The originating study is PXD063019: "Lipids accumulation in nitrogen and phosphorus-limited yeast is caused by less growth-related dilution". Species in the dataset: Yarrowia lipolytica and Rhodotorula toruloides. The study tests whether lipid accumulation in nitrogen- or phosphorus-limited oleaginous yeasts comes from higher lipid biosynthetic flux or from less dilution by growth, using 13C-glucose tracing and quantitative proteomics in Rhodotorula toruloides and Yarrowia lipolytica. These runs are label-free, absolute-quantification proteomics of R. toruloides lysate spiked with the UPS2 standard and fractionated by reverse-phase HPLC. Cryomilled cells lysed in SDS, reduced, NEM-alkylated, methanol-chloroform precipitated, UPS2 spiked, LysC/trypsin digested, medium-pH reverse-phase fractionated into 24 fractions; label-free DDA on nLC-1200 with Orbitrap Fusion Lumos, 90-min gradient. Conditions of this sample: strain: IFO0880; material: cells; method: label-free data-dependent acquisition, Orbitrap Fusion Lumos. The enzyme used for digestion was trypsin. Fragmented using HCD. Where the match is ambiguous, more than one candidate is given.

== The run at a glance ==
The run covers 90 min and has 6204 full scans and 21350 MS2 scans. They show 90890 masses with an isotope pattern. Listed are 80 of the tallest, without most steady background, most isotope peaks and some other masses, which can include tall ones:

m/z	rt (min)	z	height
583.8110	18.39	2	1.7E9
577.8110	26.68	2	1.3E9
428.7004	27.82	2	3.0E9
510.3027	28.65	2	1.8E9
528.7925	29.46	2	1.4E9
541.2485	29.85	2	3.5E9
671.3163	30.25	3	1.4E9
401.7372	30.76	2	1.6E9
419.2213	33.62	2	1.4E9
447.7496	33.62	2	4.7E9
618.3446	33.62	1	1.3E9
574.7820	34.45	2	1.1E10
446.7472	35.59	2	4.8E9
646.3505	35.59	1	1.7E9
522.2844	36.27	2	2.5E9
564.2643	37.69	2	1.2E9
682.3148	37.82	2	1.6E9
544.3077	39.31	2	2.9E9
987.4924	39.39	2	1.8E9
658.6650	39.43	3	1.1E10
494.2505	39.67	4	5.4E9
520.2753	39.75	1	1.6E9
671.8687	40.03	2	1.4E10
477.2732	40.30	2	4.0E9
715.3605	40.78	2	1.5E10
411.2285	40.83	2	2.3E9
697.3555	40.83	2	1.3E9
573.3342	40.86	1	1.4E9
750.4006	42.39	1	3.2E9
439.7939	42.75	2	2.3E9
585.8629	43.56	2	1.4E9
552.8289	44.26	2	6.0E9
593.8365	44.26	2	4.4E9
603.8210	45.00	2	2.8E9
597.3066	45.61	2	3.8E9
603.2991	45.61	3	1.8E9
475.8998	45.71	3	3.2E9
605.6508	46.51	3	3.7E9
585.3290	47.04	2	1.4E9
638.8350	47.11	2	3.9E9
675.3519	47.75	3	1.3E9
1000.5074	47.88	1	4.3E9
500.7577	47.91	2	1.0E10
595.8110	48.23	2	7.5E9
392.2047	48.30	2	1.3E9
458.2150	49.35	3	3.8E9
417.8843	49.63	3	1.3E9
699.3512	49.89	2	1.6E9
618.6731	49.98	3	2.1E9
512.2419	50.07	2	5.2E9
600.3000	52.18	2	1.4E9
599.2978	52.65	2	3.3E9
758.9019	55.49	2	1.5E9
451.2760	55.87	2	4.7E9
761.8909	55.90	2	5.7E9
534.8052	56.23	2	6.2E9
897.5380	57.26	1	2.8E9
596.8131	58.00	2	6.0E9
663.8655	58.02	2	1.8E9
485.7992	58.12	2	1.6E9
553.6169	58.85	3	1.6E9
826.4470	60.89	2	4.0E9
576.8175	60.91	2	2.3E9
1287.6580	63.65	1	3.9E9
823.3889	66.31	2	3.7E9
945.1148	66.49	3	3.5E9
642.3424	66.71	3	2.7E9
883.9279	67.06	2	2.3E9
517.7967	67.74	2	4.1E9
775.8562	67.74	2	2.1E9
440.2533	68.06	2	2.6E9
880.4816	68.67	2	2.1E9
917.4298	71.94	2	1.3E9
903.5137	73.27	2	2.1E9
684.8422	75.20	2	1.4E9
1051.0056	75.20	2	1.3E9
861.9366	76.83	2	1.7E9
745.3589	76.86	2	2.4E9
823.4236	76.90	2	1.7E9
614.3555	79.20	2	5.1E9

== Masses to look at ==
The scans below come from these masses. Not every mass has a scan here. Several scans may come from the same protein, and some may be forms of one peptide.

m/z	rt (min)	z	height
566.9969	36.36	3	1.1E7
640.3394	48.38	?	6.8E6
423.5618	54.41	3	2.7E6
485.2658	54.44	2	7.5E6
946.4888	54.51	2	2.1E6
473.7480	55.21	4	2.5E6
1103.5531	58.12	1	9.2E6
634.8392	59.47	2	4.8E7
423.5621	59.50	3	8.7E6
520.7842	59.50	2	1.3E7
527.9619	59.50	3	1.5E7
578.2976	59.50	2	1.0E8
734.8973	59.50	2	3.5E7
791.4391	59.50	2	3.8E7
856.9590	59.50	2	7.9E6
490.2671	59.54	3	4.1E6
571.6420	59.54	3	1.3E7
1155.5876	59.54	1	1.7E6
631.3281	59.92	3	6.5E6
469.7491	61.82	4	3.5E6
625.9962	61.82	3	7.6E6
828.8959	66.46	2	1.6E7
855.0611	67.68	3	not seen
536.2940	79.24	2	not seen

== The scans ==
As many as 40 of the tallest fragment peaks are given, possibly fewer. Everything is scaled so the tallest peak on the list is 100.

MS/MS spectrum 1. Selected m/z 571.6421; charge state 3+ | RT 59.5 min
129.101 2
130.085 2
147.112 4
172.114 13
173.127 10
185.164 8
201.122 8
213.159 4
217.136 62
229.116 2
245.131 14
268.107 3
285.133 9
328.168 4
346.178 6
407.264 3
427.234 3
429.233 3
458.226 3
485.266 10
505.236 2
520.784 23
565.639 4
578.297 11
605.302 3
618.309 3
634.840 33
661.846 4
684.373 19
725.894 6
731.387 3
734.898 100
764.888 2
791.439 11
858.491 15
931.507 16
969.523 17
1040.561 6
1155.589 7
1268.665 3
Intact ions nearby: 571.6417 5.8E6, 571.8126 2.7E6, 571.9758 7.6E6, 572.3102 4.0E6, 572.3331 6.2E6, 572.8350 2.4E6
Labelled peaks: 129.10 is y1-H2O, 130.09 is y1-NH3, 147.11 is y1, 173.13 is int TV-CO, 185.16 is int VI-CO, 201.12 is int TV, 213.16 is int VI, 217.14 is a2, 229.12 is int ID, 245.13 is b2, 328.17 is b3-H2O, 346.18 is b3, 407.26 is y3, 427.23 is b4-H2O, 429.23 is int TVID, 485.27 is y8++, 520.78 is y9++, 565.64 is precursor-H2O+++, 578.30 is y10++, 634.84 is y11++, 684.37 is y12++, 725.89 is y13-H2O++, 734.90 is y13++, 791.44 is y14++, 969.52 is y8, 1040.56 is y9, 1155.59 is y10, 1268.67 is y11
First choice: MITVIDAPGHRDFIK
Certainty: 0.99
From: Elongation factor 1-alpha (AAT19DRAFT_12693, A0A2T0AH02)

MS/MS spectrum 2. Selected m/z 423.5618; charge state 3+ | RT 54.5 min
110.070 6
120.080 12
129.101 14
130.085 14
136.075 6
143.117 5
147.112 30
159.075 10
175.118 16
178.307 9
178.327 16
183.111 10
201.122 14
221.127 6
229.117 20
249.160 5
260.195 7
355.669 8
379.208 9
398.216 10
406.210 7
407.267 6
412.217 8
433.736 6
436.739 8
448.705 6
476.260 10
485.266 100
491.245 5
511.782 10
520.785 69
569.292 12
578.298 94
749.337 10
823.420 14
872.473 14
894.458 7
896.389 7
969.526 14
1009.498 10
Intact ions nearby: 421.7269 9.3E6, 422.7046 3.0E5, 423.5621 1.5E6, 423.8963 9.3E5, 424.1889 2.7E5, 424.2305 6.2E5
Relative to scan 1, this peptide measures about 444.24 Da lighter. The peaks in common include that scan's y1, y3, y8, y8++, y9++ and y10++.
Labelled peaks: 110.07 is imm(H), 120.08 is imm(F), 129.10 is y1-H2O, 130.09 is y1-NH3, 147.11 is y1, 201.12 is a2, 229.12 is b2, 260.20 is y2, 407.27 is y3, 436.74 is y7++, 476.26 is y8-H2O++, 485.27 is y8++, 511.78 is y9-H2O++, 520.79 is y9++, 569.29 is y10-H2O++, 578.30 is y10++, 872.47 is y7, 969.53 is y8, 1009.50 is b9
First choice: IDAPGHRDFIK
Certainty: 0.99
From: Elongation factor 1-alpha (AAT19DRAFT_12693, A0A2T0AH02)

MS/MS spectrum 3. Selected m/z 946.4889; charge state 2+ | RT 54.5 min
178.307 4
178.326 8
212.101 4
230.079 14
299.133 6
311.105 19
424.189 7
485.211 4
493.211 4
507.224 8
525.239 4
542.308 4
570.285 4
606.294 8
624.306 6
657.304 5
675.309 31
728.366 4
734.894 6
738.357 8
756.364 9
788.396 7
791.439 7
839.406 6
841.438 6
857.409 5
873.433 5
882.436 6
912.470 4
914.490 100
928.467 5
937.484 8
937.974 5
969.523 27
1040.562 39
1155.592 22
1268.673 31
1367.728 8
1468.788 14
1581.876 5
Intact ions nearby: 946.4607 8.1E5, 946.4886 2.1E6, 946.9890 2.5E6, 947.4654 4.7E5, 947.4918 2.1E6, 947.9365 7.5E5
Compared with scan 1, this peptide measures about 179.06 Da heavier. Shared peaks include scan 1's y8, y9, y10, y11, y13++ and y14++. Moved by the same mass: that scan's b2 to 424.19 (b3 here), b3 to 525.24 (b4 here).
Labelled peaks: 311.11 is b2, 424.19 is b3, 507.22 is b4-H2O, 525.24 is b4, 606.29 is b5-H2O, 624.31 is b5, 734.89 is y13++, 791.44 is y14++, 873.43 is b15++, 914.49 is precursor-CH4SO++, 937.48 is precursor-H2O++, 937.97 is precursor-NH3++, 969.52 is y8, 1040.56 is y9, 1155.59 is y10, 1268.67 is y11, 1367.73 is y12, 1468.79 is y13, 1581.88 is y14
First choice: YM[Oxidation]ITVIDAPGHRDFIK
Certainty: 0.99
From: Elongation factor 1-alpha (AAT19DRAFT_12693, A0A2T0AH02)

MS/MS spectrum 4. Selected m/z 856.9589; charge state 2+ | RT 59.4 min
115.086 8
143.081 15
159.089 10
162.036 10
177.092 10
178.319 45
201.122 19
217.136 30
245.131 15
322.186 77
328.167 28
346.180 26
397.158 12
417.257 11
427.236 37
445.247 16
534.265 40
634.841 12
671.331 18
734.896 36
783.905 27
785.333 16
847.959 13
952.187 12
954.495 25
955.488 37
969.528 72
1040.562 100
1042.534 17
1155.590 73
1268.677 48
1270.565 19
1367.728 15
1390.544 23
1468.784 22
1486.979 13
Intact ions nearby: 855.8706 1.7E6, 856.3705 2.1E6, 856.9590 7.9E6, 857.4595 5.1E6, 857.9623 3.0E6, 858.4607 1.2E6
The same neutral mass as scan 1, at another charge and at about the same time. Shared peaks include that scan's b2, b3, y8, y9, y10, y11, y11++ and y13++.
Labelled peaks: 201.12 is int TV, 217.14 is a2, 245.13 is b2, 328.17 is b3-H2O, 346.18 is b3, 427.24 is b4-H2O, 445.25 is b4, 634.84 is y11++, 734.90 is y13++, 783.91 is b14++, 847.96 is precursor-H2O++, 969.53 is y8, 1040.56 is y9, 1155.59 is y10, 1268.68 is y11, 1367.73 is y12, 1468.78 is y13
First choice: MITVIDAPGHRDFIK
Certainty: 0.99
From: Elongation factor 1-alpha (AAT19DRAFT_12693, A0A2T0AH02)

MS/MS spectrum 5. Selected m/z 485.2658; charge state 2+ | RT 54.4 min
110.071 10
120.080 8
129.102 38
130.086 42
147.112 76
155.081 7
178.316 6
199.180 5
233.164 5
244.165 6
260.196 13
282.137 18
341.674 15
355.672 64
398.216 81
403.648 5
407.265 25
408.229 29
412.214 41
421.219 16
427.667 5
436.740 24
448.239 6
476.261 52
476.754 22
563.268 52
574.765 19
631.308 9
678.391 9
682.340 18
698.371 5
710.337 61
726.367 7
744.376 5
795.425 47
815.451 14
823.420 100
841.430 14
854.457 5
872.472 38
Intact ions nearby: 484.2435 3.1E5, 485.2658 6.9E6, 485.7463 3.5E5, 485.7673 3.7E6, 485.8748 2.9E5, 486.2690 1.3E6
Compared with scan 2, the neutral mass is about 299.15 Da lighter. Recurring here: scan 2's y1, y2, y3, y7 and y7++. Shifted by that mass: scan 2's b9 to 710.34 (b6 here).
Labelled peaks: 110.07 is imm(H), 120.08 is imm(F), 129.10 is y1-H2O, 130.09 is y1-NH3, 147.11 is y1, 155.08 is b2, 260.20 is y2, 282.14 is b5++, 355.67 is b6++, 407.27 is y3, 408.23 is y6++, 412.21 is b7++, 436.74 is y7++, 448.24 is b4, 476.26 is precursor-H2O++, 476.75 is precursor-NH3++, 563.27 is b5, 678.39 is y5, 682.34 is a6, 710.34 is b6, 795.43 is a7, 815.45 is y6, 823.42 is b7, 854.46 is y7-H2O, 872.47 is y7
First choice: PGHRDFIK
Certainty: 0.99
From: Elongation factor 1-alpha (AAT19DRAFT_12693, A0A2T0AH02)

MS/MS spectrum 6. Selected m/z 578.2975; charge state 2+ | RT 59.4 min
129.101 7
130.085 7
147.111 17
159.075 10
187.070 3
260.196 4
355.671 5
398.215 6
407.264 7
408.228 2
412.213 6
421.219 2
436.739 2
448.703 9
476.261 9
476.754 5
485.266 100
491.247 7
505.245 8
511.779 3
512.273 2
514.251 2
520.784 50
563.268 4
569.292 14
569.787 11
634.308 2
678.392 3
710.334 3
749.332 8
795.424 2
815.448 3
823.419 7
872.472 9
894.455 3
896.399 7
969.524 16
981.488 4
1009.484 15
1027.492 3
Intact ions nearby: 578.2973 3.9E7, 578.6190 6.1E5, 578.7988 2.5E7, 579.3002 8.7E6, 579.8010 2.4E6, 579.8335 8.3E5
Against scan 2, this peptide measures about 113.08 Da lighter. The peaks in common include that scan's y1, y2, y3, y7, y7++, y8, y8++ and y9++. Moved by the same mass: scan 2's b9 to 896.40 (b8 here).
Labelled peaks: 129.10 is y1-H2O, 130.09 is y1-NH3, 147.11 is y1, 159.08 is a2, 187.07 is b2, 260.20 is y2, 407.26 is y3, 408.23 is y6++, 436.74 is y7++, 448.70 is b8++, 476.26 is y8-H2O++, 476.75 is y8-NH3++, 485.27 is y8++, 505.25 is b9++, 511.78 is y9-H2O++, 512.27 is y9-NH3++, 520.78 is y9++, 563.27 is int PGHRD, 569.29 is precursor-H2O++, 569.79 is precursor-NH3++, 634.31 is b6, 678.39 is y5, 710.33 is int PGHRDF, 749.33 is b7, 815.45 is y6, 872.47 is y7, 896.40 is b8, 969.52 is y8, 981.49 is a9, 1009.48 is b9
First choice: DAPGHRDFIK
Certainty: 0.99
From: Elongation factor 1-alpha (AAT19DRAFT_12693, A0A2T0AH02)

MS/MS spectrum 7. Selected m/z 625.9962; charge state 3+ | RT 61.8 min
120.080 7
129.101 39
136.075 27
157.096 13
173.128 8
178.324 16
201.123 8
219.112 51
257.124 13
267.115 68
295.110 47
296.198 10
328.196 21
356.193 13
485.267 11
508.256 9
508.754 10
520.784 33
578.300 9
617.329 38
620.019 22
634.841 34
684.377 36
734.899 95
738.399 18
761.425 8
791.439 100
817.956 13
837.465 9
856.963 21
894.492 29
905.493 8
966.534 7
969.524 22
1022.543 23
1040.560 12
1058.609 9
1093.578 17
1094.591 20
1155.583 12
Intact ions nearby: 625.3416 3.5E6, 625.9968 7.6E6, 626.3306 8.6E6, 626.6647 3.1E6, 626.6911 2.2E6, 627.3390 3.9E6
Against scan 3, this peptide measures about 16.00 Da lighter. Recurring here: scan 3's y8, y9, y10, y13++ and y14++. Shifted by that mass: scan 3's b2 to 295.11.
Labelled peaks: 120.08 is imm(F), 129.10 is y1-H2O, 136.08 is imm(Y), 173.13 is int TV-CO, 201.12 is int TV, 267.12 is a2, 295.11 is b2, 485.27 is y8++, 520.78 is y9++, 578.30 is y10++, 634.84 is y11++, 684.38 is y12++, 734.90 is y13++, 791.44 is y14++, 856.96 is y15++, 969.52 is y8, 1022.54 is y9-H2O, 1040.56 is y9, 1155.58 is y10
First choice: YMITVIDAPGHRDFIK
Certainty: 0.99
From: Elongation factor 1-alpha (AAT19DRAFT_12693, A0A2T0AH02)

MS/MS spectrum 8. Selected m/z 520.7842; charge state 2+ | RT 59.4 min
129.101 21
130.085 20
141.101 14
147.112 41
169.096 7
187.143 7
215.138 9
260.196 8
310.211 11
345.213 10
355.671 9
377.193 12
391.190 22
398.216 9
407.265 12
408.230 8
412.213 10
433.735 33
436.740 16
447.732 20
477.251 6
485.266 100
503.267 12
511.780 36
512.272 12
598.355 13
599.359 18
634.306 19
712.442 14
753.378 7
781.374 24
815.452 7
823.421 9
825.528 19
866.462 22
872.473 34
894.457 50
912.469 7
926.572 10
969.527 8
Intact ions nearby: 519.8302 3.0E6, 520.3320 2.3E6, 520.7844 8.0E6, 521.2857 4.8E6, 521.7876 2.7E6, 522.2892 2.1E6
Relative to scan 5, this peptide measures about 71.04 Da heavier. Shared peaks include that scan's y1, y2, y3, y6, y6++, y7 and y7++. Moved by the same mass, divided by the ion's charge: that scan's b5 to 634.31 (b6 here), b6 to 781.37 (b7 here), b6++ to 391.19 (b7++ here), b7 to 894.46 (b8 here), b7++ to 447.73 (b8++ here).
Labelled peaks: 129.10 is y1-H2O, 130.09 is y1-NH3, 141.10 is a2, 147.11 is y1, 169.10 is b2, 260.20 is y2, 391.19 is b7++, 407.27 is y3, 408.23 is y6++, 436.74 is y7++, 447.73 is b8++, 485.27 is y8++, 511.78 is precursor-H2O++, 512.27 is precursor-NH3++, 634.31 is b6, 753.38 is a7, 781.37 is b7, 815.45 is y6, 866.46 is a8, 872.47 is y7, 894.46 is b8, 969.53 is y8
First choice: APGHRDFIK
Certainty: 0.99
From: Elongation factor 1-alpha (AAT19DRAFT_12693, A0A2T0AH02)

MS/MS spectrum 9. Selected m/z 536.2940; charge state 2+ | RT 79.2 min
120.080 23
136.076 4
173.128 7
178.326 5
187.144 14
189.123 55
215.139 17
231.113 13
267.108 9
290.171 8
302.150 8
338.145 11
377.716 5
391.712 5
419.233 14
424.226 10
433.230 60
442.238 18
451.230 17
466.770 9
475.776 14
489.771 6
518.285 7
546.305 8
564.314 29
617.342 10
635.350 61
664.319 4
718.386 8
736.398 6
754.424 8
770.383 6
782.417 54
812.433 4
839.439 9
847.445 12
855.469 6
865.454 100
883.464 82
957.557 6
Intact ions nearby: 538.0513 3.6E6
Labelled peaks: 120.08 is imm(F), 187.14 is int TL-CO, 189.12 is y2, 215.14 is int TL, 267.11 is b2, 290.17 is y3, 338.15 is b3, 391.71 is b7++, 419.23 is y4-H2O, 433.23 is b8-H2O++, 442.24 is b8++, 451.23 is b4, 489.77 is b9-H2O++, 546.31 is b5-H2O, 564.31 is b5, 617.34 is b6-H2O, 635.35 is b6, 754.42 is a7, 782.42 is b7, 855.47 is a8, 865.45 is b8-H2O, 883.46 is b8
First choice: EHALLAFTLG
Certainty: 0.99
From: Elongation factor 1-alpha (AAT19DRAFT_12693, A0A2T0AH02)

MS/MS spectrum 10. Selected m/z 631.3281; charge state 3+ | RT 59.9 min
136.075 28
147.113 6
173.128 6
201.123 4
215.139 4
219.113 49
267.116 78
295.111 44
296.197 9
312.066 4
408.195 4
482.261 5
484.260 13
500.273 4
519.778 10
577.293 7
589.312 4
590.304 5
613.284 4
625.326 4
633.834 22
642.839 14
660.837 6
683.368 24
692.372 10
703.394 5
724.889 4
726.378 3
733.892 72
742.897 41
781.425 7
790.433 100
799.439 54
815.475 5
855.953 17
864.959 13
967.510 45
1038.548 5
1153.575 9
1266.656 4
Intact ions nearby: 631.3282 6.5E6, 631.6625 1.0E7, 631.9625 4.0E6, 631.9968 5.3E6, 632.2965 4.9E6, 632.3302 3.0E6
Labelled peaks: 136.08 is imm(Y), 147.11 is y1, 173.13 is int TV-CO, 201.12 is int TV, 215.14 is int IT, 267.12 is a2, 295.11 is b2, 408.20 is b3, 484.26 is y8-H2O++, 519.78 is y9-H2O++, 577.29 is y10-H2O++, 590.30 is b5-H2O, 625.33 is precursor-H2O+++, 633.83 is y11-H2O++, 642.84 is y11++, 683.37 is y12-H2O++, 692.37 is y12++, 733.89 is y13-H2O++, 742.90 is y13++, 790.43 is y14-H2O++, 799.44 is y14++, 855.95 is y15-H2O++, 864.96 is y15++, 967.51 is y8-H2O, 1038.55 is y9-H2O, 1153.58 is y10-H2O, 1266.66 is y11-H2O
First choice: YMITVIDAP[Oxidation]GHRDFIK
Certainty: 0.25
Not ruled out: YMITVIDAPGH[Oxidation]RDFIK (0.10)
The fragments leave the site open.
From: Elongation factor 1-alpha (AAT19DRAFT_12693, A0A2T0AH02), if the peptide is right

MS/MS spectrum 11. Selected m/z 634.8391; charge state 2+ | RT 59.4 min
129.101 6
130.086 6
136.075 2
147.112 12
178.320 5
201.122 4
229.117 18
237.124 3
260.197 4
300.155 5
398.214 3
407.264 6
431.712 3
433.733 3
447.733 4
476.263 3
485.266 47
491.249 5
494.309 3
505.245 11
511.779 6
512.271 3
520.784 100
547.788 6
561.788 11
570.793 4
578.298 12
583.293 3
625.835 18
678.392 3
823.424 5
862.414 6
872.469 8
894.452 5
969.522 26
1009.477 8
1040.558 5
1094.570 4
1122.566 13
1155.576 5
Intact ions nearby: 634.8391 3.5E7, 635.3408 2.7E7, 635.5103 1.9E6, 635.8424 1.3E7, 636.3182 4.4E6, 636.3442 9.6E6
Same neutral mass as scan 2, at another charge, but 5 min later. Shared peaks include scan 2's y1, y2, y3, y7, y8, y8++, y9++ and y10++.
Labelled peaks: 129.10 is y1-H2O, 130.09 is y1-NH3, 147.11 is y1, 201.12 is a2, 229.12 is b2, 260.20 is y2, 300.16 is b3, 407.26 is y3, 431.71 is b8++, 476.26 is y8-H2O++, 485.27 is y8++, 505.25 is b9++, 511.78 is y9-H2O++, 512.27 is y9-NH3++, 520.78 is y9++, 561.79 is b10++, 578.30 is y10++, 625.84 is precursor-H2O++, 678.39 is y5, 862.41 is b8, 872.47 is y7, 969.52 is y8, 1009.48 is b9, 1040.56 is y9, 1094.57 is a10, 1122.57 is b10, 1155.58 is y10
First choice: IDAPGHRDFIK
Certainty: 0.99
From: Elongation factor 1-alpha (AAT19DRAFT_12693, A0A2T0AH02)

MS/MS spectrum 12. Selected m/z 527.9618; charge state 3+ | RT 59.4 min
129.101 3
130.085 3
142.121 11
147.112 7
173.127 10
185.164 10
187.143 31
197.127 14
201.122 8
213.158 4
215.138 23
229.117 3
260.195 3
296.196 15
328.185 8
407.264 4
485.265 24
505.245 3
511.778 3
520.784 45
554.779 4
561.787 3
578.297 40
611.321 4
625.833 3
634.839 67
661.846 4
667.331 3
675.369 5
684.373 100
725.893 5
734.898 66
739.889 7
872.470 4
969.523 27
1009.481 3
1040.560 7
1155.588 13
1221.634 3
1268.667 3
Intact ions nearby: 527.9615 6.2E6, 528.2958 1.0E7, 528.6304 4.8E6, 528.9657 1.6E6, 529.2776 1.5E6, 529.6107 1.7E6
Against scan 4, this peptide measures about 131.04 Da lighter. The two peak together, so the shorter may have broken off the longer in the ion source. Shared peaks include that scan's y8, y9, y10, y11, y11++ and y13++. Moved by the same mass: that scan's b3 to 215.14 (b2 here).
Labelled peaks: 129.10 is y1-H2O, 130.09 is y1-NH3, 147.11 is y1, 173.13 is int TV-CO, 185.16 is int VI-CO, 187.14 is a2, 197.13 is b2-H2O, 201.12 is int TV, 213.16 is int VI, 215.14 is b2, 229.12 is int ID, 260.20 is y2, 296.20 is b3-H2O, 328.19 is int VID, 407.26 is y3, 485.27 is y8++, 511.78 is y9-H2O++, 520.78 is y9++, 578.30 is y10++, 625.83 is y11-H2O++, 634.84 is y11++, 661.85 is b12++, 675.37 is y12-H2O++, 684.37 is y12++, 725.89 is y13-H2O++, 734.90 is y13++, 872.47 is y7, 969.52 is y8, 1040.56 is y9, 1155.59 is y10, 1268.67 is y11
First choice: ITVIDAPGHRDFIK
Certainty: 0.99
From: Elongation factor 1-alpha (AAT19DRAFT_12693, A0A2T0AH02)

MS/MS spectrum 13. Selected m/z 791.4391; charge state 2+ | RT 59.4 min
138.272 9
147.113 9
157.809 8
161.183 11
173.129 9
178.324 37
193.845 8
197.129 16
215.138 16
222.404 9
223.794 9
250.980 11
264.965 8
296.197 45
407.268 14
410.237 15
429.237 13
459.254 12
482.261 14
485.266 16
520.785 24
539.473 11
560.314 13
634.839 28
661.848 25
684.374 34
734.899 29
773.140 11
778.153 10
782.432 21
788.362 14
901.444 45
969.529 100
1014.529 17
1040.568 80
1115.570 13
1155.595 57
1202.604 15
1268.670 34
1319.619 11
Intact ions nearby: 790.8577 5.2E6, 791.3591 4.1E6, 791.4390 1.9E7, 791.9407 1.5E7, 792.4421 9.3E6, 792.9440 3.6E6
The same neutral mass as scan 12, in a different charge state and at about the same time. Shared peaks include that scan's y8++, y9, y9++, y10, y11, y11++, y12++ and y13++.
Labelled peaks: 147.11 is y1, 197.13 is b2-H2O, 215.14 is b2, 296.20 is b3-H2O, 407.27 is y3, 429.24 is int TVID, 485.27 is y8++, 520.79 is y9++, 634.84 is y11++, 661.85 is b12++, 684.37 is y12++, 734.90 is y13++, 782.43 is precursor-H2O++, 969.53 is y8, 1040.57 is y9, 1155.60 is y10, 1268.67 is y11
First choice: ITVIDAPGHRDFIK
Certainty: 0.99
From: Elongation factor 1-alpha (AAT19DRAFT_12693, A0A2T0AH02)

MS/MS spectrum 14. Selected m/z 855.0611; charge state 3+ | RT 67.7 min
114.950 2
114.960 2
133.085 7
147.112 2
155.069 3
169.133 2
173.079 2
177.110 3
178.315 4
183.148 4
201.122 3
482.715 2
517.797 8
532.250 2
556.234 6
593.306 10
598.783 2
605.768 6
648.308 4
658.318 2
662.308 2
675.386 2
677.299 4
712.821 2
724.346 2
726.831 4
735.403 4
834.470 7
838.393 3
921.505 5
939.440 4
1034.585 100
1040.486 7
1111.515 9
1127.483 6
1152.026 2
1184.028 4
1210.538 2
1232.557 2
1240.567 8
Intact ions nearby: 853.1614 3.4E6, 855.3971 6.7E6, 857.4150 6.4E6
Labelled peaks: 147.11 is y1, 169.13 is a2, 532.25 is b10++, 593.31 is y4, 605.77 is b11++, 662.31 is b12++, 724.35 is y5, 726.83 is b13++, 838.39 is y6, 939.44 is y7, 1040.49 is y8, 1111.52 is y9, 1127.48 is y19++, 1152.03 is y20-CH4SO++, 1184.03 is y20++, 1210.54 is b11, 1232.56 is y21++, 1240.57 is y10
First choice: VPISGWHGDNM[Oxidation]IEATTNMPWYK
Certainty: 0.90
From: Elongation factor 1-alpha (AAT19DRAFT_12693, A0A2T0AH02)

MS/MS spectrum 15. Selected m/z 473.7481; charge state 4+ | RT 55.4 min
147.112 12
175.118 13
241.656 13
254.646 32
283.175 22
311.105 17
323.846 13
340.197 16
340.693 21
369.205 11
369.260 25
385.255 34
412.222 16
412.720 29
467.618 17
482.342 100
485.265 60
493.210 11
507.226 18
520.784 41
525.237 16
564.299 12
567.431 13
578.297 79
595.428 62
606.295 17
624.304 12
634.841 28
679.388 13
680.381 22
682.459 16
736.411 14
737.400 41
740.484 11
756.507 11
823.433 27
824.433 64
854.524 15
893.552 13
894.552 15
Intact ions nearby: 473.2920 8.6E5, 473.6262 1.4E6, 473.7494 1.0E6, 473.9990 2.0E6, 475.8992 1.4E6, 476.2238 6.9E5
The same neutral mass as scan 3, in a different charge state. Shared peaks include scan 3's b2, b4 and b5.
Labelled peaks: 147.11 is y1, 311.11 is b2, 323.85 is y8+++, 485.27 is y8++, 507.23 is b4-H2O, 520.78 is y9++, 525.24 is b4, 578.30 is y10++, 606.30 is b5-H2O, 624.30 is b5, 634.84 is y11++
First choice: YM[Oxidation]ITVIDAPGHRDFIK
Certainty: 0.90
From: Elongation factor 1-alpha (AAT19DRAFT_12693, A0A2T0AH02)

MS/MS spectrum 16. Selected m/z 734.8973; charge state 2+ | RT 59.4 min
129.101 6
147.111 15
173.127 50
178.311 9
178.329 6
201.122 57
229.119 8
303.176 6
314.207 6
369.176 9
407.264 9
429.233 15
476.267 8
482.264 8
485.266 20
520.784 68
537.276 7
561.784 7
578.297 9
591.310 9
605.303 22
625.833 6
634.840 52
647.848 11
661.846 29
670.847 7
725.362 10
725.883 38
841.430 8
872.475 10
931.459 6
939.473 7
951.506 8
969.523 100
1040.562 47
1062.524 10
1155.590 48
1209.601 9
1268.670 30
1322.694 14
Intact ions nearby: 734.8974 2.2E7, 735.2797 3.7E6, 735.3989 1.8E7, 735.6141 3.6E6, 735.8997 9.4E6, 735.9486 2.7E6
Against scan 12, the neutral mass is about 113.08 Da lighter. The two peak together, so the shorter may have broken off the longer in the ion source. Shared peaks include that scan's y8, y8++, y9, y9++, y10, y10++, y11 and y11++. Shifted by that mass, divided by the ion's charge: scan 12's b12++ to 605.30 (b11++ here).
Labelled peaks: 129.10 is y1-H2O, 147.11 is y1, 173.13 is a2, 201.12 is b2, 229.12 is int ID, 314.21 is b3, 407.26 is y3, 429.23 is b4, 482.26 is b5-H2O, 485.27 is y8++, 520.78 is y9++, 578.30 is y10++, 605.30 is b11++, 625.83 is y11-H2O++, 634.84 is y11++, 661.85 is b12++, 872.48 is y7, 951.51 is y8-H2O, 969.52 is y8, 1040.56 is y9, 1062.52 is b10, 1155.59 is y10, 1209.60 is b11, 1268.67 is y11, 1322.69 is b12
First choice: TVIDAPGHRDFIK
Certainty: 0.99
From: Elongation factor 1-alpha (AAT19DRAFT_12693, A0A2T0AH02)

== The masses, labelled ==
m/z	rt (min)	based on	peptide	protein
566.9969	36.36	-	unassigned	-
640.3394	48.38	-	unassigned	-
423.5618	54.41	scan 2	IDAPGHRDFIK	Elongation factor 1-alpha (A0A2T0AH02)
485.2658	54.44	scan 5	PGHRDFIK	Elongation factor 1-alpha (A0A2T0AH02)
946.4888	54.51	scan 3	YM[Oxidation]ITVIDAPGHRDFIK	Elongation factor 1-alpha (A0A2T0AH02)
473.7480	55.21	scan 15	YM[Oxidation]ITVIDAPGHRDFIK	Elongation factor 1-alpha (A0A2T0AH02)
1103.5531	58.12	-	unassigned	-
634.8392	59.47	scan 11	IDAPGHRDFIK	Elongation factor 1-alpha (A0A2T0AH02)
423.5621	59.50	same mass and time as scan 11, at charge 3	IDAPGHRDFIK	Elongation factor 1-alpha (A0A2T0AH02)
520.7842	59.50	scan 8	APGHRDFIK	Elongation factor 1-alpha (A0A2T0AH02)
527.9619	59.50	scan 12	ITVIDAPGHRDFIK	Elongation factor 1-alpha (A0A2T0AH02)
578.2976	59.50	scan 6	DAPGHRDFIK	Elongation factor 1-alpha (A0A2T0AH02)
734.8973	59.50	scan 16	TVIDAPGHRDFIK	Elongation factor 1-alpha (A0A2T0AH02)
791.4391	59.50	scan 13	ITVIDAPGHRDFIK	Elongation factor 1-alpha (A0A2T0AH02)
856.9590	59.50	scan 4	MITVIDAPGHRDFIK	Elongation factor 1-alpha (A0A2T0AH02)
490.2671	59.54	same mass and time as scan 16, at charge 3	TVIDAPGHRDFIK	Elongation factor 1-alpha (A0A2T0AH02)
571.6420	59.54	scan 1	MITVIDAPGHRDFIK	Elongation factor 1-alpha (A0A2T0AH02)
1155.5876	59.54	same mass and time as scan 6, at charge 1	DAPGHRDFIK	Elongation factor 1-alpha (A0A2T0AH02)
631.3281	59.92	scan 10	YMITVIDAP[Oxidation]GHRDFIK (only a guess)	Elongation factor 1-alpha (A0A2T0AH02), if the peptide is right
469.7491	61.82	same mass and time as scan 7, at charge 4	YMITVIDAPGHRDFIK	Elongation factor 1-alpha (A0A2T0AH02)
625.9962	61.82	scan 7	YMITVIDAPGHRDFIK	Elongation factor 1-alpha (A0A2T0AH02)
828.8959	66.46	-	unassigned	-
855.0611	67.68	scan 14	VPISGWHGDNM[Oxidation]IEATTNMPWYK	Elongation factor 1-alpha (A0A2T0AH02)
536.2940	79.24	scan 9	EHALLAFTLG	Elongation factor 1-alpha (A0A2T0AH02)

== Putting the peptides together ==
- Scans 1, 2, 3, 4, 5, 6, 7, 8, 9, 11, 12, 13, 14, 15 and 16: 10 peptides of Elongation factor 1-alpha (AAT19DRAFT_12693, A0A2T0AH02). These scans cover residues 85-100, 135-144 and 189-210 of its 461 residues. Scan 10 may belong here too.